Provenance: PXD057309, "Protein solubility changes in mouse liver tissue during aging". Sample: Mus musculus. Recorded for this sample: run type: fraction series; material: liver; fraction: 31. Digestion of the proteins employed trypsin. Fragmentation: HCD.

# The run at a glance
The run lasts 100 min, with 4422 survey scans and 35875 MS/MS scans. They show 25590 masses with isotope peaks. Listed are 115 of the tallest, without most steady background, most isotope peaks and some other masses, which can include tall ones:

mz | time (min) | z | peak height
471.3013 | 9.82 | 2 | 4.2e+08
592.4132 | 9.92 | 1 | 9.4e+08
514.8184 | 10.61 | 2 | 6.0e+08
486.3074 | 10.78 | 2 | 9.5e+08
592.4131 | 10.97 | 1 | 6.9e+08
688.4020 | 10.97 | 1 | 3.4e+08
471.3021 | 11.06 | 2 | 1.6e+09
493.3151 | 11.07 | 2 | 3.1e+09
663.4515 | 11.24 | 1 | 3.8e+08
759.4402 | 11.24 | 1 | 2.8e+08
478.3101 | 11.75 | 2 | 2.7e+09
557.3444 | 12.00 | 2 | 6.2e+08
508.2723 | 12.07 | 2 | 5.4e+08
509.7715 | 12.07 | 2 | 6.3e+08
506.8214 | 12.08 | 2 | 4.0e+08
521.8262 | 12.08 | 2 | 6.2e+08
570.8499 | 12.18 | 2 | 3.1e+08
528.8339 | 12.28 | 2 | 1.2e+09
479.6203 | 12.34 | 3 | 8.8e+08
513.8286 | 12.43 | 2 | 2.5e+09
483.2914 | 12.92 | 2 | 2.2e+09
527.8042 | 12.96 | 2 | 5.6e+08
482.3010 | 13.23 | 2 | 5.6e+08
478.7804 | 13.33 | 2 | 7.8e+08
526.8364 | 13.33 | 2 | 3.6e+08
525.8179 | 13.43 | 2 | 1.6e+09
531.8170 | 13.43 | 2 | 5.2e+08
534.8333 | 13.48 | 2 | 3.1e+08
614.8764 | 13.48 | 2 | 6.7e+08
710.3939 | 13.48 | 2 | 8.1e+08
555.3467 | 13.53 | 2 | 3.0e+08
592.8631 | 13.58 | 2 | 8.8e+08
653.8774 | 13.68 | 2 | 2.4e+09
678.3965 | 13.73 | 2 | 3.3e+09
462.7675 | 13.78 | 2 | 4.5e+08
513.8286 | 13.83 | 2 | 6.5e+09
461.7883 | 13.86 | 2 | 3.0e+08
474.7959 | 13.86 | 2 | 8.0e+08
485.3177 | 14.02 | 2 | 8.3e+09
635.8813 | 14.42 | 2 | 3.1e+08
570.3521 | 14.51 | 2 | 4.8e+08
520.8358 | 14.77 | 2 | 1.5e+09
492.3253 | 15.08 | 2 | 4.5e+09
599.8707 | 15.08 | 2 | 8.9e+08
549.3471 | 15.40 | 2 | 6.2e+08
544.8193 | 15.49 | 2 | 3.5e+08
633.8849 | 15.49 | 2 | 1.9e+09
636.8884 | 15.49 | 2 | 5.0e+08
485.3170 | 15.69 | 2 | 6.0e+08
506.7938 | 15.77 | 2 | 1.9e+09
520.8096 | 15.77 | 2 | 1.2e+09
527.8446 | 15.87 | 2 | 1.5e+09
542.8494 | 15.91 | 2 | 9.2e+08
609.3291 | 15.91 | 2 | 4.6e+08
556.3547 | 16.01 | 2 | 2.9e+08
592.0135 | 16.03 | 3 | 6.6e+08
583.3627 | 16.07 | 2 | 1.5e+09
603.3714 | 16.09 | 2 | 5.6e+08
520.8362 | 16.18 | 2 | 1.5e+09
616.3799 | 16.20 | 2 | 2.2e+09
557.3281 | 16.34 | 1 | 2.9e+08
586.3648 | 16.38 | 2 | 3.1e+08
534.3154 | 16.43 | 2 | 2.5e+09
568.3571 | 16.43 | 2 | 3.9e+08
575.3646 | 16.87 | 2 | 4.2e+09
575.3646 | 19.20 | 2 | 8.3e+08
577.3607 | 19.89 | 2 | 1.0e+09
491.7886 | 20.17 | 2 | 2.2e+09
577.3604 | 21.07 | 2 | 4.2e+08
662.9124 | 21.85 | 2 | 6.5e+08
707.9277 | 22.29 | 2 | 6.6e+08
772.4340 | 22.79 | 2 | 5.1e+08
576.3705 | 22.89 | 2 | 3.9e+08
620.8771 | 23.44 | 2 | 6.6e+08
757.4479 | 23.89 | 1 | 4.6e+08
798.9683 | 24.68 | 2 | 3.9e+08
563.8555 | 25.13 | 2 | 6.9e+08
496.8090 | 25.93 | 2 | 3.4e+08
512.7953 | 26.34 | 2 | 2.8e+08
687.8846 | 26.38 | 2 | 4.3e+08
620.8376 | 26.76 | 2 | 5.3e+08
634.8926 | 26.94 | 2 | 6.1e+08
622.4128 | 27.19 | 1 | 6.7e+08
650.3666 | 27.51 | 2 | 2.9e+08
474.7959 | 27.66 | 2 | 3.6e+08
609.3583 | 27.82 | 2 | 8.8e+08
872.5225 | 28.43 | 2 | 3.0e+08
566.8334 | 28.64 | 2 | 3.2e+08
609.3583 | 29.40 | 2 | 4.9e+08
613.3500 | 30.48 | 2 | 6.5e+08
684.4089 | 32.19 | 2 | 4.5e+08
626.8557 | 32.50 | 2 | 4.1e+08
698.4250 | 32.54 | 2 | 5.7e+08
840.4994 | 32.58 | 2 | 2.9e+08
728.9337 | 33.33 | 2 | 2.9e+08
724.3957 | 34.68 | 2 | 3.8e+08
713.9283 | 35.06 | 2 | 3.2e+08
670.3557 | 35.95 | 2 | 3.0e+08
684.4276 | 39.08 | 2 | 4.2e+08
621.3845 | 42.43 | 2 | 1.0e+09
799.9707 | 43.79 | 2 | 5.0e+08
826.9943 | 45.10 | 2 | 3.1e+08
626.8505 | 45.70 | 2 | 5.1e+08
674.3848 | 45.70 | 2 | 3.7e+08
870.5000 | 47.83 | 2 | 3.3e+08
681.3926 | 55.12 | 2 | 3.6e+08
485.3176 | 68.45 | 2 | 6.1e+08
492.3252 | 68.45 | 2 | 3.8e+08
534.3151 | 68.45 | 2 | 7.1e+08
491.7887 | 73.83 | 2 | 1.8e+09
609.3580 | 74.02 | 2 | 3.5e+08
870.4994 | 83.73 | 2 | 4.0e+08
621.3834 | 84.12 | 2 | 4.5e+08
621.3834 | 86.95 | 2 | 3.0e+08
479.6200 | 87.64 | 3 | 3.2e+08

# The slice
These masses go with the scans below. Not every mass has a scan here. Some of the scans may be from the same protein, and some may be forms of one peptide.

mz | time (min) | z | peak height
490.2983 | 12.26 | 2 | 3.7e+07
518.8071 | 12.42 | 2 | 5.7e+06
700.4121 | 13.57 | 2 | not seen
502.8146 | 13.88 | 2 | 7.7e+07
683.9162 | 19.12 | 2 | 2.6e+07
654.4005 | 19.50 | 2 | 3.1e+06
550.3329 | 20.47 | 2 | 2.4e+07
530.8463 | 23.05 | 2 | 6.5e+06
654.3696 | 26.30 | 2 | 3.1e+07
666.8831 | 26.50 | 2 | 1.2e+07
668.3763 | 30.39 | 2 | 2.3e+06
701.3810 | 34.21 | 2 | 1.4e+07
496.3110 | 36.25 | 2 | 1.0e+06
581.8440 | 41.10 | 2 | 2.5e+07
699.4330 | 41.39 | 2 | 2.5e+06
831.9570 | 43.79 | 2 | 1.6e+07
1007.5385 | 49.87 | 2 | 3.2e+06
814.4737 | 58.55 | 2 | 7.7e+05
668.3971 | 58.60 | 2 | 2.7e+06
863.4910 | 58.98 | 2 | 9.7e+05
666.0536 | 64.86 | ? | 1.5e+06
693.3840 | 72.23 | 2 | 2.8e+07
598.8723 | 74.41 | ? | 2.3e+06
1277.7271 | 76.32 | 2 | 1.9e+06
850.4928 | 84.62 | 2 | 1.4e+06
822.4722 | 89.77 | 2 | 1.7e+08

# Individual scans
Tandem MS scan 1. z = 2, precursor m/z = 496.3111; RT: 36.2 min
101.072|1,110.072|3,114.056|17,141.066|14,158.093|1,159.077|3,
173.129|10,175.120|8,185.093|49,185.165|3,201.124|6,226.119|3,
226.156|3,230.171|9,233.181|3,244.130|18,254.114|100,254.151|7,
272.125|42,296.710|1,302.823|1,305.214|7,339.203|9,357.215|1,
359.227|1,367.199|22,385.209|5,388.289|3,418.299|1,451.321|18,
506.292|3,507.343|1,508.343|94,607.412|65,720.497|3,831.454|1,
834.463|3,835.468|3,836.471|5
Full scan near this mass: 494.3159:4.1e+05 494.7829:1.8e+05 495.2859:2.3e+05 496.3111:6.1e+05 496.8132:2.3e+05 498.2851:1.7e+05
Labelled peaks: 451.321 [y1], 508.343 [y2], 607.412 [y3], 720.497 [y4], 114.056 [b1], 185.093 [b2], 272.125 [b3], 385.209 [b4], 254.114 [b3-H2O], 367.199 [b4-H2O], 244.130 [a3], 357.215 [a4], 141.066 [int(AS-H2O)], 159.077 [int(AS)], 173.129 [int(SL-CO)], 201.124 [int(SL)], 305.214 [whole tag]
Proposed sequence: (ac)-AASLVGK(tmtpro)
Assignment confidence: very strong
Source protein: Inosine triphosphate pyrophosphatase (Itpa, Q9D892)

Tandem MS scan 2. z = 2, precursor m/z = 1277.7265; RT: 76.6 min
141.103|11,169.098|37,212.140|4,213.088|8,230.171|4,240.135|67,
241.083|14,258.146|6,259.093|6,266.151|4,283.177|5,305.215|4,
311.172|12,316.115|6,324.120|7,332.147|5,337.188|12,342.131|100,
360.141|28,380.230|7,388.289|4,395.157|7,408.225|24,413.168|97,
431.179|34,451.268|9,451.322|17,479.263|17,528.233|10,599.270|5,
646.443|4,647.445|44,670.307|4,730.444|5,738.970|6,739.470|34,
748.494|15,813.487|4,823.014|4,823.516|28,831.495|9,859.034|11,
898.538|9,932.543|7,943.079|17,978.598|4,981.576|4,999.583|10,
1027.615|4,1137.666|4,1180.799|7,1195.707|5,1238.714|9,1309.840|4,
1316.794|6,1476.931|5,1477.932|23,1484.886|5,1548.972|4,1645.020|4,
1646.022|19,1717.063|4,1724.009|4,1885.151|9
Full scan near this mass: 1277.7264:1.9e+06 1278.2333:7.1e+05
Labelled peaks: 451.322 [y1], 647.445 [y3], 748.494 [y4], 1180.799 [y5], 1309.840 [y6], 1477.932 [y8], 1548.972 [y9], 1646.022 [y10], 823.516 [y10 2+], 1717.063 [y11], 859.034 [y11 2+], 1885.151 [y13], 943.079 [y13 2+], 978.598 [y14 2+], 259.093 [b2], 360.141 [b3], 431.179 [b4], 528.233 [b5], 599.270 [b6], 670.307 [b7], 241.083 [b2-H2O], 342.131 [b3-H2O], 413.168 [b4-H2O], 332.147 [a3], 141.103 [int(AP-CO)], 169.098 [int(AP)], 240.135 [int(APA)], 266.151 [int(PAP)], 311.172 [int(APAA)], 337.188 [int(PAAP)], 408.225 [int(PAAPA)], 479.263 [int(PAAPAA)], 730.444 [int(PAEK(tmtpro))], 831.495 [int(PAEK(tmtpro)T)], 898.538 [int(PAPAEK(tmtpro))], 305.215 [whole tag]
Proposed sequence: (ac)-SETAPAAPAAPAPAEK(tmtpro)TPVK(tmtpro)
Assignment confidence: very strong
Source protein: Histone H1.4 (H1-4, P43274)

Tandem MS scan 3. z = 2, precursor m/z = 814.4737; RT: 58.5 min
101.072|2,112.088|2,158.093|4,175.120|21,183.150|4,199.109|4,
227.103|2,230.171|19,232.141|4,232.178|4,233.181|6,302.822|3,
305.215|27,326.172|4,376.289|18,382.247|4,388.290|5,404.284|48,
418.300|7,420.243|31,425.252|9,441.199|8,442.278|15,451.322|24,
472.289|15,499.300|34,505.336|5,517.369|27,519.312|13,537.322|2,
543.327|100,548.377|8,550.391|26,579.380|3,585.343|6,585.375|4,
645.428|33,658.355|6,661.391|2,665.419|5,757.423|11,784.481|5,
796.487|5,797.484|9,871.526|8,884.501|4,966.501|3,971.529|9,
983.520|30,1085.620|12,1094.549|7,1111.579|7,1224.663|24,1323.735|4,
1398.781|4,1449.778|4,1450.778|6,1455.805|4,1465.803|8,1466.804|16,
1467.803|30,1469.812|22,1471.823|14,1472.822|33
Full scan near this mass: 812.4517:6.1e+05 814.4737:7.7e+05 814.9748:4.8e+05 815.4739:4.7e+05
Labelled peaks: 175.120 [y1], 232.141 [y2], 442.278 [y4], 543.327 [y5], 658.355 [y6], 757.423 [y7], 983.520 [y9], 1111.579 [y10], 1224.663 [y11], 404.284 [b1], 517.369 [b2], 645.428 [b3], 871.526 [b5], 1085.620 [b7], 158.093 [y1-NH3], 425.252 [y4-NH3], 966.501 [y9-NH3], 1094.549 [y10-NH3], 376.289 [a1], 199.109 [int(TP)], 227.103 [int(PE)], 326.172 [int(PEV)], 441.199 [int(PEVD)], 101.072 [imm. Q], 112.088 [imm. R-NH3], 305.215 [whole tag]
Proposed sequence: (tmtpro)-VIQPEVDTPLGR
Assignment confidence: very strong
Source protein: Carboxylesterase 3B (Ces3b, Q8VCU1)

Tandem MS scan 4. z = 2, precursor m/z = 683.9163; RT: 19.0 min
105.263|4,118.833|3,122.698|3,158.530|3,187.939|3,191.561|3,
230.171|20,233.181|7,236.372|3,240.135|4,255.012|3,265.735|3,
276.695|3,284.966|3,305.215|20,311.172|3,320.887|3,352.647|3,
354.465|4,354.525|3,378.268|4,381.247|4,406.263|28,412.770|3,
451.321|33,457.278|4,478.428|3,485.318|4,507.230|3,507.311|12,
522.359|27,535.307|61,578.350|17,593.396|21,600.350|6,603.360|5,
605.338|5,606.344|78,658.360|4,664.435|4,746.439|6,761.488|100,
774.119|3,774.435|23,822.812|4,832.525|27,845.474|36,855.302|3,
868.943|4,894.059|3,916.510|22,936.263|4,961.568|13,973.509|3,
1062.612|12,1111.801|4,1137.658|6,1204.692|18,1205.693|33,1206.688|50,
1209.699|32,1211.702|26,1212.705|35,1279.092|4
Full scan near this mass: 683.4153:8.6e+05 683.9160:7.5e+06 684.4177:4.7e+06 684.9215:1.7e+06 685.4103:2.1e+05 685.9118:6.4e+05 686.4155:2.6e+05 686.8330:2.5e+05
Labelled peaks: 451.321 [y1], 522.359 [y2], 593.396 [y3], 664.435 [y4], 761.488 [y5], 381.247 [y5 2+], 832.525 [y6], 961.568 [y7], 406.263 [b1], 535.307 [b2], 606.344 [b3], 774.435 [b5], 845.474 [b6], 916.510 [b7], 378.268 [a1], 507.311 [a2], 578.350 [a3], 746.439 [a5], 240.135 [int(APA)], 311.172 [int(APAA)], 305.215 [whole tag]
Proposed sequence: (tmtpro)-TEAPAAAK(tmtpro)
Assignment confidence: very strong
Source protein: Vesicle-associated membrane protein-associated protein B (Vapb, Q9QY76)

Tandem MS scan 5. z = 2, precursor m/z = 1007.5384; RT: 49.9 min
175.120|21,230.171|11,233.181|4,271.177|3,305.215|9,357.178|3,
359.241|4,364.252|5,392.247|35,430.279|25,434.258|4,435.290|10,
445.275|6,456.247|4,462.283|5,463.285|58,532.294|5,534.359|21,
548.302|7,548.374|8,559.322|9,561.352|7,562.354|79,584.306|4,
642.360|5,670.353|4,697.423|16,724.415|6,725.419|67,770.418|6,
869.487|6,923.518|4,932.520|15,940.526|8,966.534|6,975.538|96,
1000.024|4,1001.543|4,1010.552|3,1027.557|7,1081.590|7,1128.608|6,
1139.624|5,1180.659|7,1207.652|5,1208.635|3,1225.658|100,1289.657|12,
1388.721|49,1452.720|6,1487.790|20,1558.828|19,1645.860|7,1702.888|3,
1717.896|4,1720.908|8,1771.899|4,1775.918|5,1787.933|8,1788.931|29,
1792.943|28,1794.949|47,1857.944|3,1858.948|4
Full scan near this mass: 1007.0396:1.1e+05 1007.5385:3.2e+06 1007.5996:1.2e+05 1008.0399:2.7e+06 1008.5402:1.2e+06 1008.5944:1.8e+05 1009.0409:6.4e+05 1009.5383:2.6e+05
Labelled peaks: 175.120 [y1], 359.241 [y3], 430.279 [y4], 559.322 [y5], 1289.657 [y12], 1452.720 [y13], 392.247 [b1], 463.285 [b2], 562.354 [b3], 725.419 [b4], 923.518 [b6], 1010.552 [b7], 1081.590 [b8], 1180.659 [b9], 271.177 [y2-NH3], 642.360 [y6-CH4SO], 770.418 [y7-CH4SO], 869.487 [y8-CH4SO], 940.526 [y9-CH4SO], 1027.557 [y10-CH4SO], 1128.608 [y11-CH4SO], 1225.658 [y12-CH4SO], 1388.721 [y13-CH4SO], 1487.790 [y14-CH4SO], 1558.828 [y15-CH4SO], 445.275 [b2-H2O], 364.252 [a1], 435.290 [a2], 534.359 [a3], 697.423 [a4], 975.538 [precursor-CH4SO 2+], 357.178 [int(PTSA)], 456.247 [int(PTSAV)], 584.306 [int(PTSAVQ)], 305.215 [whole tag]
Proposed sequence: (tmtpro)-SAVYPTSAVQM(ox)EAALR
Assignment confidence: very strong
Source protein: Mitochondrial peptide methionine sulfoxide reductase (Msra, Q9D6Y7)

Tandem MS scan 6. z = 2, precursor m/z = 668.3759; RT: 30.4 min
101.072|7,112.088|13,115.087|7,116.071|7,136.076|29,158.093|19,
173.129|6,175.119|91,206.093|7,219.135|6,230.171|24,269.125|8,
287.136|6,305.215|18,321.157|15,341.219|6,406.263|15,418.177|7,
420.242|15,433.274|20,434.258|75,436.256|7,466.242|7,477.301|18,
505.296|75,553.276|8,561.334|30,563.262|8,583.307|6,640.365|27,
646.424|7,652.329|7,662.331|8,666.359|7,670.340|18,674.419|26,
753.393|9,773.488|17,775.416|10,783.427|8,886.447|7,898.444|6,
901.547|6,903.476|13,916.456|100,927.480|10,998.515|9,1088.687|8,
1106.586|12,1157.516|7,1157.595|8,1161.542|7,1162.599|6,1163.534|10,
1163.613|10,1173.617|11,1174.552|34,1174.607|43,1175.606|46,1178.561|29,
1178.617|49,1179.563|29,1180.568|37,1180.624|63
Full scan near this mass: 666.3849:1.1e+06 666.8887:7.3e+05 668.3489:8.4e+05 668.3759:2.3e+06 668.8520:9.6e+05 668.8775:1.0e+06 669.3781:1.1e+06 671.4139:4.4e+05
Labelled peaks: 175.119 [y1], 563.262 [y4], 662.331 [y5], 775.416 [y6], 903.476 [y7], 433.274 [b1], 561.334 [b2], 674.419 [b3], 773.488 [b4], 901.547 [b5], 158.093 [y1-NH3], 287.136 [y2-NH3], 418.177 [y3-NH3], 886.447 [y7-NH3], 646.424 [a3], 341.219 [int(QLV)], 101.072 [imm. Q], 112.088 [imm. R-NH3], 305.215 [whole tag]
Proposed sequence: (tmtpro)-QQLVQMER
Assignment confidence: very strong
Source protein: Protein bicaudal D homolog 2 (Bicd2, Q921C5)

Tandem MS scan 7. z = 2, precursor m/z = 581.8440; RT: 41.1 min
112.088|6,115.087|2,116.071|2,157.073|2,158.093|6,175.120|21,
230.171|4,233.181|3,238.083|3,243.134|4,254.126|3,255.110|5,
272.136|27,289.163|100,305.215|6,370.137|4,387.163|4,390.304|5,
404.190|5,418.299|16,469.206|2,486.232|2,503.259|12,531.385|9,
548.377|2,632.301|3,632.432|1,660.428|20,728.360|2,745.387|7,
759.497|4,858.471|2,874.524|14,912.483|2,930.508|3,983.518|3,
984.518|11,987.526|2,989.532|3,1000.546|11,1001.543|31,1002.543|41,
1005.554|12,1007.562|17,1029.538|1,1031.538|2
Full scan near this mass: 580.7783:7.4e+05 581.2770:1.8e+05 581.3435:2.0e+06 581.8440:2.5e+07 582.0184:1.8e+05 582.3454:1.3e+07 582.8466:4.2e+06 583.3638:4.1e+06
Labelled peaks: 175.120 [y1], 289.163 [y2], 404.190 [y3], 503.259 [y4], 632.301 [y5], 745.387 [y6], 418.299 [b1], 531.385 [b2], 660.428 [b3], 759.497 [b4], 874.524 [b5], 158.093 [y1-NH3], 272.136 [y2-NH3], 387.163 [y3-NH3], 486.232 [y4-NH3], 728.360 [y6-NH3], 390.304 [a1], 632.432 [a3], 243.134 [int(LE)], 112.088 [imm. R-NH3], 305.215 [whole tag]
Proposed sequence: (tmtpro)-LLEVDNR
Assignment confidence: very strong
Source protein: Cytochrome c oxidase subunit 2 (Mtco2, P00405)

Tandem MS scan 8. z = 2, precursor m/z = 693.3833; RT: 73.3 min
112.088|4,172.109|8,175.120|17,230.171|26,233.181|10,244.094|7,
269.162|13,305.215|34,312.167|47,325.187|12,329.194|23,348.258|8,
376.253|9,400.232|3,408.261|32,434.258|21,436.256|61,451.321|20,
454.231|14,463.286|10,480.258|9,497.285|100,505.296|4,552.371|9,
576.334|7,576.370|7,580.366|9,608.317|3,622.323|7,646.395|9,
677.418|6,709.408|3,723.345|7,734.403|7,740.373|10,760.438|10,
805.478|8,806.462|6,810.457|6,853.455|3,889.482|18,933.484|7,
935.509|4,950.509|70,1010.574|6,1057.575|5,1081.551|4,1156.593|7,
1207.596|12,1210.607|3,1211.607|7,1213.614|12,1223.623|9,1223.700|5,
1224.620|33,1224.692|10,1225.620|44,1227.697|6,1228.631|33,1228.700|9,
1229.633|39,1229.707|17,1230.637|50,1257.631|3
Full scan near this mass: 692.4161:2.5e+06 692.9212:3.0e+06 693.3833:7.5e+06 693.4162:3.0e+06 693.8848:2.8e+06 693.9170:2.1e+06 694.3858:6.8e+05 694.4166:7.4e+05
Labelled peaks: 175.120 [y1], 329.194 [y3], 400.232 [y4], 497.285 [y5], 740.373 [y7], 853.455 [y8], 950.509 [y9], 436.256 [b1], 646.395 [b3], 760.438 [b4], 889.482 [b5], 1057.575 [b7], 312.167 [y3-NH3], 480.258 [y5-NH3], 608.317 [y6-H2O], 723.345 [y7-NH3], 933.484 [y9-NH3], 408.261 [a1], 244.094 [int(NE)], 325.187 [int(PIN)], 454.231 [int(PINE)], 622.323 [int(PINEPA)], 112.088 [imm. R-NH3], 305.215 [whole tag]
Proposed sequence: (tmtpro)-MPINEPAPGR
Assignment confidence: very strong
Source protein: 4-hydroxyphenylpyruvate dioxygenase (Hpd, P49429)

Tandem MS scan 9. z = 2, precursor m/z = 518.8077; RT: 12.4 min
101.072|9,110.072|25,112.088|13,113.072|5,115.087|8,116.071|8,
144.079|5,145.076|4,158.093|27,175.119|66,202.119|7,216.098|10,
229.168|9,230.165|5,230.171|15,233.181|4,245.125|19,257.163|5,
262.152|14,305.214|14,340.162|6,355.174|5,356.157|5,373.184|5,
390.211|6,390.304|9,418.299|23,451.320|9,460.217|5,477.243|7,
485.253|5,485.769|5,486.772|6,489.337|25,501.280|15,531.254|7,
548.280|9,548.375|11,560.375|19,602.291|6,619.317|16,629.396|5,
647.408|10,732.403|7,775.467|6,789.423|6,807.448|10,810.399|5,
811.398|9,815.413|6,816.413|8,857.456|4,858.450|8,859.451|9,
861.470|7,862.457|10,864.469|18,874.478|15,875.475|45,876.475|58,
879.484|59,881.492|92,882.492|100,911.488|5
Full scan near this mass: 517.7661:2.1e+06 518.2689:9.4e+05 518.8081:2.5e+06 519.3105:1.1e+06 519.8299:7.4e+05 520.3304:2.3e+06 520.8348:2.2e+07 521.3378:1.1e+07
Labelled peaks: 175.119 [y1], 262.152 [y2], 390.211 [y3], 477.243 [y4], 548.280 [y5], 619.317 [y6], 418.299 [b1], 489.337 [b2], 560.375 [b3], 647.408 [b4], 775.467 [b5], 158.093 [y1-NH3], 245.125 [y2-NH3], 373.184 [y3-NH3], 460.217 [y4-NH3], 531.254 [y5-NH3], 602.291 [y6-NH3], 629.396 [b4-H2O], 390.304 [a1], 101.072 [imm. Q], 112.088 [imm. R-NH3], 305.214 [whole tag]
Proposed sequence: (tmtpro)-LAASQSR
Assignment confidence: very strong
Source protein: Insulin-like growth factor-binding protein 4 (Igfbp4, P47879)

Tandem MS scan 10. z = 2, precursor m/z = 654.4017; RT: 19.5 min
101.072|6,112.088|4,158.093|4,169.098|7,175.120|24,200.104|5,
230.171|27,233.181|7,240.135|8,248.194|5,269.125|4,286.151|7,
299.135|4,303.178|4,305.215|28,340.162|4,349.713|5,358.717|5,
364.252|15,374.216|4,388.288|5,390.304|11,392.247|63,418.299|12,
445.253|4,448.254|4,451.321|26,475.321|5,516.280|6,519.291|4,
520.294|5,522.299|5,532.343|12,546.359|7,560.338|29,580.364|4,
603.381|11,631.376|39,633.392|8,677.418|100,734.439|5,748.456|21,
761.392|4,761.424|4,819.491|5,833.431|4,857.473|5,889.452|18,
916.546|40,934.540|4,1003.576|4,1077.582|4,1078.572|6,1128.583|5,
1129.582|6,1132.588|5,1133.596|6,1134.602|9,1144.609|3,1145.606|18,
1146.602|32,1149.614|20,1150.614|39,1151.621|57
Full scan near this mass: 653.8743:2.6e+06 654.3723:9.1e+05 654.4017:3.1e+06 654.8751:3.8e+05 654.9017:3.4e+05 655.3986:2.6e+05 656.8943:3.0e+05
Labelled peaks: 451.321 [y1], 580.364 [y2], 677.418 [y3], 748.456 [y4], 819.491 [y5], 916.546 [y6], 392.247 [b1], 560.338 [b3], 631.376 [b4], 857.473 [b6], 364.252 [a1], 532.343 [a3], 603.381 [a4], 169.098 [int(PA)], 240.135 [int(PAA)], 305.215 [whole tag]
Proposed sequence: (tmtpro)-SPAAPEK(tmtpro)
Assignment confidence: strong
Source protein: Cytosolic endo-beta-N-acetylglucosaminidase (Engase, Q8BX80)
Probable second peptide in the scan: (tmtpro)-IGASTQAAQR, 2+, precursor 653.88. Ions: 175.120 [y1], 303.178 [y2], 374.216 [y3], 445.253 [y4], 475.321 [b2], 546.359 [b3], 633.392 [b4], 734.439 [b5], 761.392 [y7], 889.452 [y9]

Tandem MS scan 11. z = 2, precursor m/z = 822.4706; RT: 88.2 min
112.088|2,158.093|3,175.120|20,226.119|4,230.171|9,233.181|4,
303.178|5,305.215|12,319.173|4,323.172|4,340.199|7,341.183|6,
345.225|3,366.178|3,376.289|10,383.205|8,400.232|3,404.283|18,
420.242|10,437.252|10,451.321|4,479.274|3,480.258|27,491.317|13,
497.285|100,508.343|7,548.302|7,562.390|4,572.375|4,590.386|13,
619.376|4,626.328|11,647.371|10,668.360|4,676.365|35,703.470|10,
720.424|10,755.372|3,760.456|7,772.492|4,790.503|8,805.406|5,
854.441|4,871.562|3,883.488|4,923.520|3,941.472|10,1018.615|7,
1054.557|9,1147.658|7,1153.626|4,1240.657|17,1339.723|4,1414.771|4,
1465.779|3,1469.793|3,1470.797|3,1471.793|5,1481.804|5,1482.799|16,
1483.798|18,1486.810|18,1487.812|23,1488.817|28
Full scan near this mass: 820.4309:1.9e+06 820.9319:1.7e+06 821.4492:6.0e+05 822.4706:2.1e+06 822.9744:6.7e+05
Labelled peaks: 175.120 [y1], 303.178 [y2], 400.232 [y3], 497.285 [y4], 626.328 [y5], 755.372 [y6], 854.441 [y7], 941.472 [y8], 1054.557 [y9], 1153.626 [y10], 1240.657 [y11], 404.283 [b1], 491.317 [b2], 590.386 [b3], 703.470 [b4], 790.503 [b5], 1018.615 [b7], 1147.658 [b8], 158.093 [y1-NH3], 383.205 [y3-NH3], 479.274 [y4-H2O], 480.258 [y4-NH3], 572.375 [b3-H2O], 772.492 [b5-H2O], 871.562 [b6-H2O], 376.289 [a1], 562.390 [a3], 226.119 [int(PQ)], 323.172 [int(PPQ)], 112.088 [imm. R-NH3], 305.215 [whole tag]
Proposed sequence: (tmtpro)-VSVISVEEPPQR
Assignment confidence: very strong
Source protein: Electron transfer flavoprotein subunit beta (Etfb, Q9DCW4)

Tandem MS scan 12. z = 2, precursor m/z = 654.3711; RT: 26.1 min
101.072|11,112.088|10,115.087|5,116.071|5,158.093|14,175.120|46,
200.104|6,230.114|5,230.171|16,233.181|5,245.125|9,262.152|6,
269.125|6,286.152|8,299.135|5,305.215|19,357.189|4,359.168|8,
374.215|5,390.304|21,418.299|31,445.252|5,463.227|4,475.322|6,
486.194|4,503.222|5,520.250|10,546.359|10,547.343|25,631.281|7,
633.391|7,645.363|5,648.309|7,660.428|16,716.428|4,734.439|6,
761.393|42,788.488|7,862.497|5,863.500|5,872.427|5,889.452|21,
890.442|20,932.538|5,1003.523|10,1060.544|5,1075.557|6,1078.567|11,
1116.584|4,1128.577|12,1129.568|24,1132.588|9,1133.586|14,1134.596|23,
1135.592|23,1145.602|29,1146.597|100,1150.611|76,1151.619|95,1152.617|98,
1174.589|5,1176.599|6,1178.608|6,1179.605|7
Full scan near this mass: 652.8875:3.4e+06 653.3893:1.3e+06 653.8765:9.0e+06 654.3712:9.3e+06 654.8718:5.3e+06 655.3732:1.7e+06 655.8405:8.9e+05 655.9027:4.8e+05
Labelled peaks: 175.120 [y1], 262.152 [y2], 463.227 [y4], 520.250 [y5], 648.309 [y6], 761.393 [y7], 890.442 [y8], 418.299 [b1], 547.343 [b2], 660.428 [b3], 788.488 [b4], 932.538 [b6], 158.093 [y1-NH3], 245.125 [y2-NH3], 359.168 [y3-NH3], 503.222 [y5-NH3], 631.281 [y6-NH3], 872.427 [y8-H2O], 1116.584 [b8-NH3], 390.304 [a1], 645.363 [precursor-H2O 2+], 101.072 [imm. Q], 112.088 [imm. R-NH3], 305.215 [whole tag]
Proposed sequence: (tmtpro)-LELQGSNSR
Assignment confidence: very strong
Source protein: Nucleolin (Ncl, P09405)
Probable second peptide in the scan: (tmtpro)-IGASTQAAQR, 2+, precursor 653.88. Ions: 374.215 [y3], 445.252 [y4], 475.322 [b2], 546.359 [b3], 633.391 [b4], 734.439 [b5], 862.497 [b6], 889.452 [y9]

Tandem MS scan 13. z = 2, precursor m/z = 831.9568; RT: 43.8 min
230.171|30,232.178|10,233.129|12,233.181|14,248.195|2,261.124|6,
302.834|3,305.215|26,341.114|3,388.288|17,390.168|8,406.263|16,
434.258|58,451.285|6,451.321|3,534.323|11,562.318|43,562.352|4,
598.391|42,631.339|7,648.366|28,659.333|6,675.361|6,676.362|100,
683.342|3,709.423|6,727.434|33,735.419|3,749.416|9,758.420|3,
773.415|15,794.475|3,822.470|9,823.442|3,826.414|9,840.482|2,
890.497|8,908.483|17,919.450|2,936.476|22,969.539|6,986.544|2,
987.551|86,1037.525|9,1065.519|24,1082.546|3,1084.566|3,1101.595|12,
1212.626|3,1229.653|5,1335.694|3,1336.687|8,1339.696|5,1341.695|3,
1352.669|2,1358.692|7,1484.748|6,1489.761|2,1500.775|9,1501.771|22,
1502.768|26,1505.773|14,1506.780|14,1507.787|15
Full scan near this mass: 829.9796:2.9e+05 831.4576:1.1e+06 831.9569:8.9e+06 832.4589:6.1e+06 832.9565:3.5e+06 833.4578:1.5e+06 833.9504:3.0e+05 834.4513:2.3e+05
Labelled peaks: 598.391 [y2], 727.434 [y3], 890.497 [y4], 987.551 [y5], 1101.595 [y6], 1229.653 [y7], 434.258 [b1], 562.318 [b2], 676.362 [b3], 773.415 [b4], 936.476 [b5], 1065.519 [b6], 749.416 [b7 2+], 709.423 [y3-H2O], 969.539 [y5-H2O], 1084.566 [y6-NH3], 1212.626 [y7-NH3], 659.333 [b3-NH3], 919.450 [b5-NH3], 406.263 [a1], 534.323 [a2], 648.366 [a3], 908.483 [a5], 1037.525 [a6], 823.442 [precursor-NH3 2+], 233.129 [int(PY-CO)], 261.124 [int(PY)], 390.168 [int(PYE)], 562.352 [int(EK(tmtpro))], 822.470 [int(PYEK(tmtpro))], 305.215 [whole tag]
Proposed sequence: (tmtpro)-EQNPYEK(tmtpro)F
Assignment confidence: very strong
Source protein: Pituitary tumor-transforming gene 1 protein-interacting protein (Pttg1ip, Q8R143)

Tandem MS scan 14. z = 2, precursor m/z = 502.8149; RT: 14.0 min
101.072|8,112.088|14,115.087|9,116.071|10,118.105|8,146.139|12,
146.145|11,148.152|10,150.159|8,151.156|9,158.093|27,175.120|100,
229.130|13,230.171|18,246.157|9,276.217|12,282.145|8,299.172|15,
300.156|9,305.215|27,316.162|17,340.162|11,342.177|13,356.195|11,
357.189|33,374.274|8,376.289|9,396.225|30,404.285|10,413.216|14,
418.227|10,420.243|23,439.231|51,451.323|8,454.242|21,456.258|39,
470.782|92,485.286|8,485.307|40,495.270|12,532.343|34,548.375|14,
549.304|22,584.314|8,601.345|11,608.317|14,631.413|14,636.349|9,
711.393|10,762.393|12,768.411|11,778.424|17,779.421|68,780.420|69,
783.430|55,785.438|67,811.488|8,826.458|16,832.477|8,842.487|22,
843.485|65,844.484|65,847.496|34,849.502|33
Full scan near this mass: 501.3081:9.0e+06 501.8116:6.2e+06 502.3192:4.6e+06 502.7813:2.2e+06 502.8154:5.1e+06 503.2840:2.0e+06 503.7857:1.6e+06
Labelled peaks: 175.120 [y1], 246.157 [y2], 601.345 [y6], 404.285 [b1], 532.343 [b3], 631.413 [b4], 158.093 [y1-NH3], 229.130 [y2-NH3], 357.189 [y3-NH3], 456.258 [y4-NH3], 584.314 [y6-NH3], 376.289 [a1], 299.172 [int(VQA)], 356.195 [int(AGVQ)], 101.072 [imm. Q], 112.088 [imm. R-NH3], 305.215 [whole tag]
Proposed sequence: (tmtpro)-VAGVQAR
Assignment confidence: very strong
Source protein: Tensin-1 (Tns1, E9Q0S6)

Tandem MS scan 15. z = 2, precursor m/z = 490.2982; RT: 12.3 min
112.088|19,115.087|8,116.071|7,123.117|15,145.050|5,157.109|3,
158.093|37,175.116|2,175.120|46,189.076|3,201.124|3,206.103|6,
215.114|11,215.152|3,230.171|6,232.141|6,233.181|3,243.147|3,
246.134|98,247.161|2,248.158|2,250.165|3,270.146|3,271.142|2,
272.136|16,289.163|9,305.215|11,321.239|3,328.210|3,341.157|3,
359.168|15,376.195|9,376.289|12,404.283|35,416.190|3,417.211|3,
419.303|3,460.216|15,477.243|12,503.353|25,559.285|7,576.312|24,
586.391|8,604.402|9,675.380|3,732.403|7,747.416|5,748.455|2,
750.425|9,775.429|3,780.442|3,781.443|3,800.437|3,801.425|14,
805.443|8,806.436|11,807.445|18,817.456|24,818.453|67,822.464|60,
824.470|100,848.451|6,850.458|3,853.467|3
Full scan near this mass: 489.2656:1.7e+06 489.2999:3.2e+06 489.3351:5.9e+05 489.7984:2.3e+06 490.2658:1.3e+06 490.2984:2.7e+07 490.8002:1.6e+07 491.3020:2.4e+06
Labelled peaks: 175.120 [y1], 232.141 [y2], 289.163 [y3], 376.195 [y4], 477.243 [y5], 576.312 [y6], 404.283 [b1], 503.353 [b2], 604.402 [b3], 748.455 [b5], 157.109 [y1-H2O], 158.093 [y1-NH3], 215.114 [y2-NH3], 272.136 [y3-NH3], 359.168 [y4-NH3], 460.216 [y5-NH3], 559.285 [y6-NH3], 586.391 [b3-H2O], 376.289 [a1], 112.088 [imm. R-NH3], 305.215 [whole tag]
Proposed sequence: (tmtpro)-VVTSGGR
Assignment confidence: very strong
Source protein: Trifunctional purine biosynthetic protein adenosine-3 (Gart, Q64737)

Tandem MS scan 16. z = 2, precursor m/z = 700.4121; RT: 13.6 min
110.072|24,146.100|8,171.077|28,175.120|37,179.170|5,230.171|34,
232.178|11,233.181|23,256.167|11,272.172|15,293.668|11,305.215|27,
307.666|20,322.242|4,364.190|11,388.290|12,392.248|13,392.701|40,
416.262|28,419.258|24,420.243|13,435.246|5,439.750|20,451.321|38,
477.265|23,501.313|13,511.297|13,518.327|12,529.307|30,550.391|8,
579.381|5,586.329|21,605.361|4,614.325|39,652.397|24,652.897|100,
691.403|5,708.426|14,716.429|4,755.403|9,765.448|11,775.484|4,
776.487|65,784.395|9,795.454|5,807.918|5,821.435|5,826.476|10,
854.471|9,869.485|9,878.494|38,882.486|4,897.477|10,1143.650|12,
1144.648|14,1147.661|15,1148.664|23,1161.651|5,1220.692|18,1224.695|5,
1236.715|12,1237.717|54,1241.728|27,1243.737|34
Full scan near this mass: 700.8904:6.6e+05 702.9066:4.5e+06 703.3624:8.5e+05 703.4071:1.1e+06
Labelled peaks: 451.321 [y1], 579.381 [y2], 708.426 [y3], 795.454 [y4], 882.486 [y5], 419.258 [b1], 518.327 [b2], 605.361 [b3], 821.435 [b5], 691.403 [precursor-H2O 2+], 305.215 [whole tag]
Proposed sequence: (tmtpro)-NVSSEQK(tmtpro)
Assignment confidence: strong
Source protein: MAP/microtubule affinity-regulating kinase 3 (Mark3, Q03141)

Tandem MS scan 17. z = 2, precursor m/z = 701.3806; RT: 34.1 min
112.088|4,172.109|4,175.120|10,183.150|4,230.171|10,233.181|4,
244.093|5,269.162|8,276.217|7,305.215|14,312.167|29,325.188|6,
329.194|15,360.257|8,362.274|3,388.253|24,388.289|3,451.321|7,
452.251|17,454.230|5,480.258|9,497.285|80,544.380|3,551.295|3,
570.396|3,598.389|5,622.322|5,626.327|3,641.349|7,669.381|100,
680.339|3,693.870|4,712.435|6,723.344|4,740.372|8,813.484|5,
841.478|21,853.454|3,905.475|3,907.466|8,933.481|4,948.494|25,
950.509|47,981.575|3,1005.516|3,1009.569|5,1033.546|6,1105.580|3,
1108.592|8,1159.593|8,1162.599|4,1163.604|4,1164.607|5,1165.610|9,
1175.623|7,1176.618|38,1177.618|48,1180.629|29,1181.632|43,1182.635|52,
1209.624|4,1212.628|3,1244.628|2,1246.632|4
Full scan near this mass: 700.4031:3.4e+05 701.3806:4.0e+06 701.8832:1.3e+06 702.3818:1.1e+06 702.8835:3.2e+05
Relative to scan 8, this peptide measures about 15.99 Da heavier. Recurring here: that scan's y1, y3, y5, y7, y8 and y9. Shifted by that mass: scan 8's b1 to 452.251, b5 to 905.475.
Labelled peaks: 175.120 [y1], 329.194 [y3], 497.285 [y5], 626.327 [y6], 740.372 [y7], 853.454 [y8], 950.509 [y9], 452.251 [b1], 905.475 [b5], 312.167 [y3-NH3], 480.258 [y5-NH3], 723.344 [y7-NH3], 933.481 [y9-NH3], 598.389 [b3-CH4SO], 712.435 [b4-CH4SO], 841.478 [b5-CH4SO], 1009.569 [b7-CH4SO], 1209.624 [b9-H2O], 669.381 [precursor-CH4SO 2+], 325.188 [int(PIN)], 454.230 [int(PINE)], 622.322 [int(PINEPA)], 112.088 [imm. R-NH3], 305.215 [whole tag]
Proposed sequence: (tmtpro)-M(ox)PINEPAPGR
Assignment confidence: very strong
Source protein: 4-hydroxyphenylpyruvate dioxygenase (Hpd, P49429)

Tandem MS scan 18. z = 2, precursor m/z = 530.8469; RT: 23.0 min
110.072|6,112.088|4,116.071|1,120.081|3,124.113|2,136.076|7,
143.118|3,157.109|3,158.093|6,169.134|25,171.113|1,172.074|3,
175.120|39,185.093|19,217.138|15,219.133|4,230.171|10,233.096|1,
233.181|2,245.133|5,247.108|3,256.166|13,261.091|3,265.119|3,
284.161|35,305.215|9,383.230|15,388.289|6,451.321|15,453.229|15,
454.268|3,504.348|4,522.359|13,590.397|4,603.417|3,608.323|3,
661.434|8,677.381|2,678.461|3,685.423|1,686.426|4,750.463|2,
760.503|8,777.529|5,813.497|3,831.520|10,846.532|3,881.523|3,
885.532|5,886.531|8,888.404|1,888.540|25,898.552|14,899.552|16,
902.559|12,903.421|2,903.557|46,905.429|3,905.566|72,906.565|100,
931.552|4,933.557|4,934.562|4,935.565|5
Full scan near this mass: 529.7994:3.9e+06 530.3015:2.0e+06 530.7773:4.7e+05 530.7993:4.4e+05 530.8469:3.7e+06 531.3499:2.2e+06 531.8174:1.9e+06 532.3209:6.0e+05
Labelled peaks: 175.120 [y1], 678.461 [y3], 777.529 [y4], 185.093 [b2], 284.161 [b3], 383.230 [b4], 454.268 [b5], 157.109 [y1-H2O], 158.093 [y1-NH3], 590.397 [y2-NH3], 661.434 [y3-NH3], 760.503 [y4-NH3], 256.166 [a3], 603.417 [int(VAK(tmtpro))], 112.088 [imm. R-NH3], 305.215 [whole tag]
Proposed sequence: (ac)-AAVVAK(tmtpro)R
Assignment confidence: very strong
Source protein: ER membrane protein complex subunit 6 (Emc6, Q9CQW0)

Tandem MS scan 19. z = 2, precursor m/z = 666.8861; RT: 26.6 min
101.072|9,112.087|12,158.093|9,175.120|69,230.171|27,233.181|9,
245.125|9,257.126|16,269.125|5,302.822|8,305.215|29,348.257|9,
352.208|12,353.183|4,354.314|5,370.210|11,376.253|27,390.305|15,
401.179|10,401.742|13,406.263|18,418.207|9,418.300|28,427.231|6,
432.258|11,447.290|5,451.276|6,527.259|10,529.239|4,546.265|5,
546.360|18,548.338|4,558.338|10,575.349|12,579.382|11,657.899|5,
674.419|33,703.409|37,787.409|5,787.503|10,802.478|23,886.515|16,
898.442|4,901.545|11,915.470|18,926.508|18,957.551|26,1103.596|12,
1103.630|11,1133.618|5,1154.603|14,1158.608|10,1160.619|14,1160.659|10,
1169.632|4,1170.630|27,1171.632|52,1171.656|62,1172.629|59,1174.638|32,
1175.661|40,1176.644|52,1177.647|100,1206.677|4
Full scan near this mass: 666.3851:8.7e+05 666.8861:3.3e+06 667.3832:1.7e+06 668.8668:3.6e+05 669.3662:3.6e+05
Labelled peaks: 175.120 [y1], 418.207 [y3], 546.265 [y4], 787.409 [y6], 915.470 [y7], 418.300 [b1], 546.360 [b2], 674.419 [b3], 787.503 [b4], 158.093 [y1-NH3], 401.179 [y3-NH3], 529.239 [y4-NH3], 898.442 [y7-NH3], 390.305 [a1], 370.210 [int(QQL)], 101.072 [imm. Q], 112.087 [imm. R-NH3], 305.215 [whole tag]
Proposed sequence: (tmtpro)-IQQLQNER
Assignment confidence: very strong
Source protein: Required for excision 1-B domain-containing protein (Rex1bd, Q9CYZ6)
Probable second peptide in the scan: (tmtpro)-AAGAQVVAVSR, 2+, precursor 666.90. Ions: 432.258 [y4], 447.290 [b2], 575.349 [b4], 703.409 [b5], 802.478 [b6], 886.515 [y9], 901.545 [b7], 957.551 [y10]

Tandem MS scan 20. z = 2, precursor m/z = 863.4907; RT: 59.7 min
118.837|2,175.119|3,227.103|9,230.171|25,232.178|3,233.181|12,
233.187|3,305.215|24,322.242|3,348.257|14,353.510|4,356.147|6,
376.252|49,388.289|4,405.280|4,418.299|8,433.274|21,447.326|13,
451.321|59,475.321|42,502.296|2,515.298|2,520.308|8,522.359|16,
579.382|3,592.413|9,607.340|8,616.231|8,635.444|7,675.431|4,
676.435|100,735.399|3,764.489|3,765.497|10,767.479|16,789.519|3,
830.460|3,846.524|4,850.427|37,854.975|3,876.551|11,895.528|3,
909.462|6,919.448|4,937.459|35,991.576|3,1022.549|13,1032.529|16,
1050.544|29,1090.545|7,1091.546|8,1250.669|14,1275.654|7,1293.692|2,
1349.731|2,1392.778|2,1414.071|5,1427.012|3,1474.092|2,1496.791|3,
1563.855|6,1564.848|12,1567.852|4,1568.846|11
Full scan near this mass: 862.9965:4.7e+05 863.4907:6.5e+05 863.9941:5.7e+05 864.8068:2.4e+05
Labelled peaks: 451.321 [y1], 579.382 [y2], 676.435 [y3], 789.519 [y4], 876.551 [y5], 991.576 [y6], 1293.692 [y9], 433.274 [b1], 520.308 [b2], 607.340 [b3], 735.399 [b4], 850.427 [b5], 937.459 [b6], 1050.544 [b7], 1275.654 [b9], 502.296 [b2-H2O], 919.448 [b6-H2O], 1032.529 [b7-H2O], 405.280 [a1], 909.462 [a6], 1022.549 [a7], 854.975 [precursor-NH3 2+], 305.215 [whole tag]
Proposed sequence: (tmtpro)-QSSQDSLPQK(tmtpro)
Assignment confidence: very strong
Source protein: Alpha-mannosidase 2 (Man2a1, P27046)

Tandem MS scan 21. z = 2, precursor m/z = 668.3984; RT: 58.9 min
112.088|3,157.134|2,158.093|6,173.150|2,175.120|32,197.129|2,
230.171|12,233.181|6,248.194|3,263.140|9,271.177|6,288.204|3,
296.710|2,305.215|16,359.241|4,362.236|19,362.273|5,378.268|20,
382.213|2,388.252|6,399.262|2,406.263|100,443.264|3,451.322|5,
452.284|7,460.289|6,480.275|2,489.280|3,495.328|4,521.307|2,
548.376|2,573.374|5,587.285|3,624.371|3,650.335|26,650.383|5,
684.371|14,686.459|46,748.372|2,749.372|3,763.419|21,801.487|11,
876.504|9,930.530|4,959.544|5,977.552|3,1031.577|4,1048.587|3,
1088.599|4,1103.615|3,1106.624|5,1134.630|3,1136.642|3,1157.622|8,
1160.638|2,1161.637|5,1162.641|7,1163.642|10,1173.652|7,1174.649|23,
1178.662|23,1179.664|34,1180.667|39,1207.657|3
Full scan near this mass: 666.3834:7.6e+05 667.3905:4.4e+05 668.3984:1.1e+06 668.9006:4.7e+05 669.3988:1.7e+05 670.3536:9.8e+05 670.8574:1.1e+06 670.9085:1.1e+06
Labelled peaks: 175.120 [y1], 288.204 [y2], 359.241 [y3], 460.289 [y4], 573.374 [y5], 686.459 [y6], 801.487 [y7], 930.530 [y8], 406.263 [b1], 650.335 [b3], 763.419 [b4], 876.504 [b5], 977.552 [b6], 1048.587 [b7], 158.093 [y1-NH3], 271.177 [y2-NH3], 443.264 [y4-NH3], 959.544 [b6-H2O], 378.268 [a1], 399.262 [int(IITA)], 112.088 [imm. R-NH3], 305.215 [whole tag]
Proposed sequence: (tmtpro)-TEDIITAIR
Assignment confidence: very strong
Source protein: 4-hydroxyphenylpyruvate dioxygenase (Hpd, P49429)

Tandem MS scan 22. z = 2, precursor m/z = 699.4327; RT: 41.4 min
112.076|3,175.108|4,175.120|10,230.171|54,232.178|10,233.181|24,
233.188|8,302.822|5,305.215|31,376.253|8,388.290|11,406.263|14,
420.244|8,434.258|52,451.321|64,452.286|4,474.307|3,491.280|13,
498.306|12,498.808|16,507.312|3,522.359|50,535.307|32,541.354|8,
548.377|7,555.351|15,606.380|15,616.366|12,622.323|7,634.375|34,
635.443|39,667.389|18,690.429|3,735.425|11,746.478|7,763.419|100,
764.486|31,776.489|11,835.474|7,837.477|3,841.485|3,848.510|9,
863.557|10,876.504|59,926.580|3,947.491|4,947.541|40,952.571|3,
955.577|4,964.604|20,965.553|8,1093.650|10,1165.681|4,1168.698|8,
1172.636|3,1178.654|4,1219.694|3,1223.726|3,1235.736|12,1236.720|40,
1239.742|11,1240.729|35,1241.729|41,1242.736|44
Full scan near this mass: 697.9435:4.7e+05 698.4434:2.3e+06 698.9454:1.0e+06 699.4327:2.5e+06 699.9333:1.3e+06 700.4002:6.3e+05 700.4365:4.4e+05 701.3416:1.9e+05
Labelled peaks: 451.321 [y1], 522.359 [y2], 635.443 [y3], 764.486 [y4], 863.557 [y5], 964.604 [y6], 434.258 [b1], 535.307 [b2], 634.375 [b3], 763.419 [b4], 876.504 [b5], 947.541 [b6], 746.478 [y4-H2O], 616.366 [b3-H2O], 406.263 [a1], 507.312 [a2], 606.380 [a3], 735.425 [a4], 848.510 [a5], 690.429 [precursor-H2O 2+], 305.215 [whole tag]
Proposed sequence: (tmtpro)-ETVELAK(tmtpro)
Assignment confidence: very strong
Source protein: N6-Methyl-AMP deaminase (Mapda, Q80SY6)

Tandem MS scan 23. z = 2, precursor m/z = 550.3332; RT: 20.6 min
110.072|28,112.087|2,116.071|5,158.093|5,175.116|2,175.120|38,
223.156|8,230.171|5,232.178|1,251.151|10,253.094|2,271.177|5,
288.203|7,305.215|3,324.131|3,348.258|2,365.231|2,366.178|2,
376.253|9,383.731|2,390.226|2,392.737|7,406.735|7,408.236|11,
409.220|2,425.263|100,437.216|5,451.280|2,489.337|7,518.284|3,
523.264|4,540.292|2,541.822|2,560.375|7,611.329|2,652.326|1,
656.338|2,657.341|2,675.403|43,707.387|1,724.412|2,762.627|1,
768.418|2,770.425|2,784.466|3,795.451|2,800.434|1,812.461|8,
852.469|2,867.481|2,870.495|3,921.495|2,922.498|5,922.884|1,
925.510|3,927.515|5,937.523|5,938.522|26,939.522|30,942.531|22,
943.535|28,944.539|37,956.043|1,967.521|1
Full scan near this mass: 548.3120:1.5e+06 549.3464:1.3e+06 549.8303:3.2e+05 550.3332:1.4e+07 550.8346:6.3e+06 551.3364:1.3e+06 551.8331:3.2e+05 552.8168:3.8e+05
Labelled peaks: 175.120 [y1], 288.203 [y2], 425.263 [y3], 540.292 [y4], 611.329 [y5], 724.412 [y6], 376.253 [b1], 489.337 [b2], 560.375 [b3], 675.403 [b4], 812.461 [b5], 406.735 [b5 2+], 158.093 [y1-NH3], 271.177 [y2-NH3], 408.236 [y3-NH3], 523.264 [y4-NH3], 707.387 [y6-NH3], 348.258 [a1], 784.466 [a5], 541.822 [precursor-NH3 2+], 223.156 [int(HI-CO)], 251.151 [int(HI)], 253.094 [int(DH)], 324.131 [int(ADH)], 366.178 [int(DHI)], 437.216 [int(IADH)], 110.072 [imm. H], 112.087 [imm. R-NH3], 305.215 [whole tag]
Proposed sequence: (tmtpro)-AIADHIR
Assignment confidence: very strong
Source protein: Malate dehydrogenase, cytoplasmic (Mdh1, P14152)

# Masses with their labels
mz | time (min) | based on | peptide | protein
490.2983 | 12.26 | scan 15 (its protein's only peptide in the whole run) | (tmtpro)-VVTSGGR | Gart (rests on one peptide)
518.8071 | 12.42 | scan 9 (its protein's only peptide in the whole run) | (tmtpro)-LAASQSR | Igfbp4 (rests on one peptide)
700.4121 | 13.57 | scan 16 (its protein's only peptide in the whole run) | (tmtpro)-NVSSEQK(tmtpro) | Mark3 (rests on one peptide)
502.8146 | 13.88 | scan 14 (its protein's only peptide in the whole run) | (tmtpro)-VAGVQAR | Tns1 (rests on one peptide)
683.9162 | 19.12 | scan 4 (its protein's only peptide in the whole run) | (tmtpro)-TEAPAAAK(tmtpro) | Vapb (rests on one peptide)
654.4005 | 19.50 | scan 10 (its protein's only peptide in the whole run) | (tmtpro)-SPAAPEK(tmtpro) | Engase (rests on one peptide)
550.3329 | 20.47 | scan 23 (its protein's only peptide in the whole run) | (tmtpro)-AIADHIR | Mdh1 (rests on one peptide)
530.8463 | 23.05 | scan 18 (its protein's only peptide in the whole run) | (ac)-AAVVAK(tmtpro)R | Emc6 (rests on one peptide)
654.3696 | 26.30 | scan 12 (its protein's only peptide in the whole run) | (tmtpro)-LELQGSNSR | Ncl (rests on one peptide)
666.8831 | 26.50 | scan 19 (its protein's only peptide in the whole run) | (tmtpro)-IQQLQNER | Rex1bd (rests on one peptide)
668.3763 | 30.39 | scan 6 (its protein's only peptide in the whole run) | (tmtpro)-QQLVQMER | Bicd2 (rests on one peptide)
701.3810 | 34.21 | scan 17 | (tmtpro)-M(ox)PINEPAPGR | Hpd
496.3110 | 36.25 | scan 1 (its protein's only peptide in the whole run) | (ac)-AASLVGK(tmtpro) | Itpa (rests on one peptide)
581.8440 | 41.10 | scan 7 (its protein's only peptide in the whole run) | (tmtpro)-LLEVDNR | Mtco2 (rests on one peptide)
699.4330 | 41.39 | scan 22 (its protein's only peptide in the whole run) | (tmtpro)-ETVELAK(tmtpro) | Mapda (rests on one peptide)
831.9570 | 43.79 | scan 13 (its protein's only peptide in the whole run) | (tmtpro)-EQNPYEK(tmtpro)F | Pttg1ip (rests on one peptide)
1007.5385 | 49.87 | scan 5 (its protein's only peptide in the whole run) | (tmtpro)-SAVYPTSAVQM(ox)EAALR | Msra (rests on one peptide)
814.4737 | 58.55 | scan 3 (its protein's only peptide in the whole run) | (tmtpro)-VIQPEVDTPLGR | Ces3b (rests on one peptide)
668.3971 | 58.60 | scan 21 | (tmtpro)-TEDIITAIR | Hpd
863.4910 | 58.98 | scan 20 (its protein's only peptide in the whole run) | (tmtpro)-QSSQDSLPQK(tmtpro) | Man2a1 (rests on one peptide)
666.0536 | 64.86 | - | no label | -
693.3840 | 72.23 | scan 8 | (tmtpro)-MPINEPAPGR | Hpd
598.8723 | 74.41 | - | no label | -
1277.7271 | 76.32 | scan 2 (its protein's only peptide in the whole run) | (ac)-SETAPAAPAAPAPAEK(tmtpro)TPVK(tmtpro) | H1-4 (rests on one peptide)
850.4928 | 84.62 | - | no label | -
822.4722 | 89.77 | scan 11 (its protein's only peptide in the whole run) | (tmtpro)-VSVISVEEPPQR | Etfb (rests on one peptide)

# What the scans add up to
- Scans 8, 17 and 21: 2 peptides of 4-hydroxyphenylpyruvate dioxygenase (Hpd, P49429). These scans cover residues 238-247 and 271-279 of its 393 residues.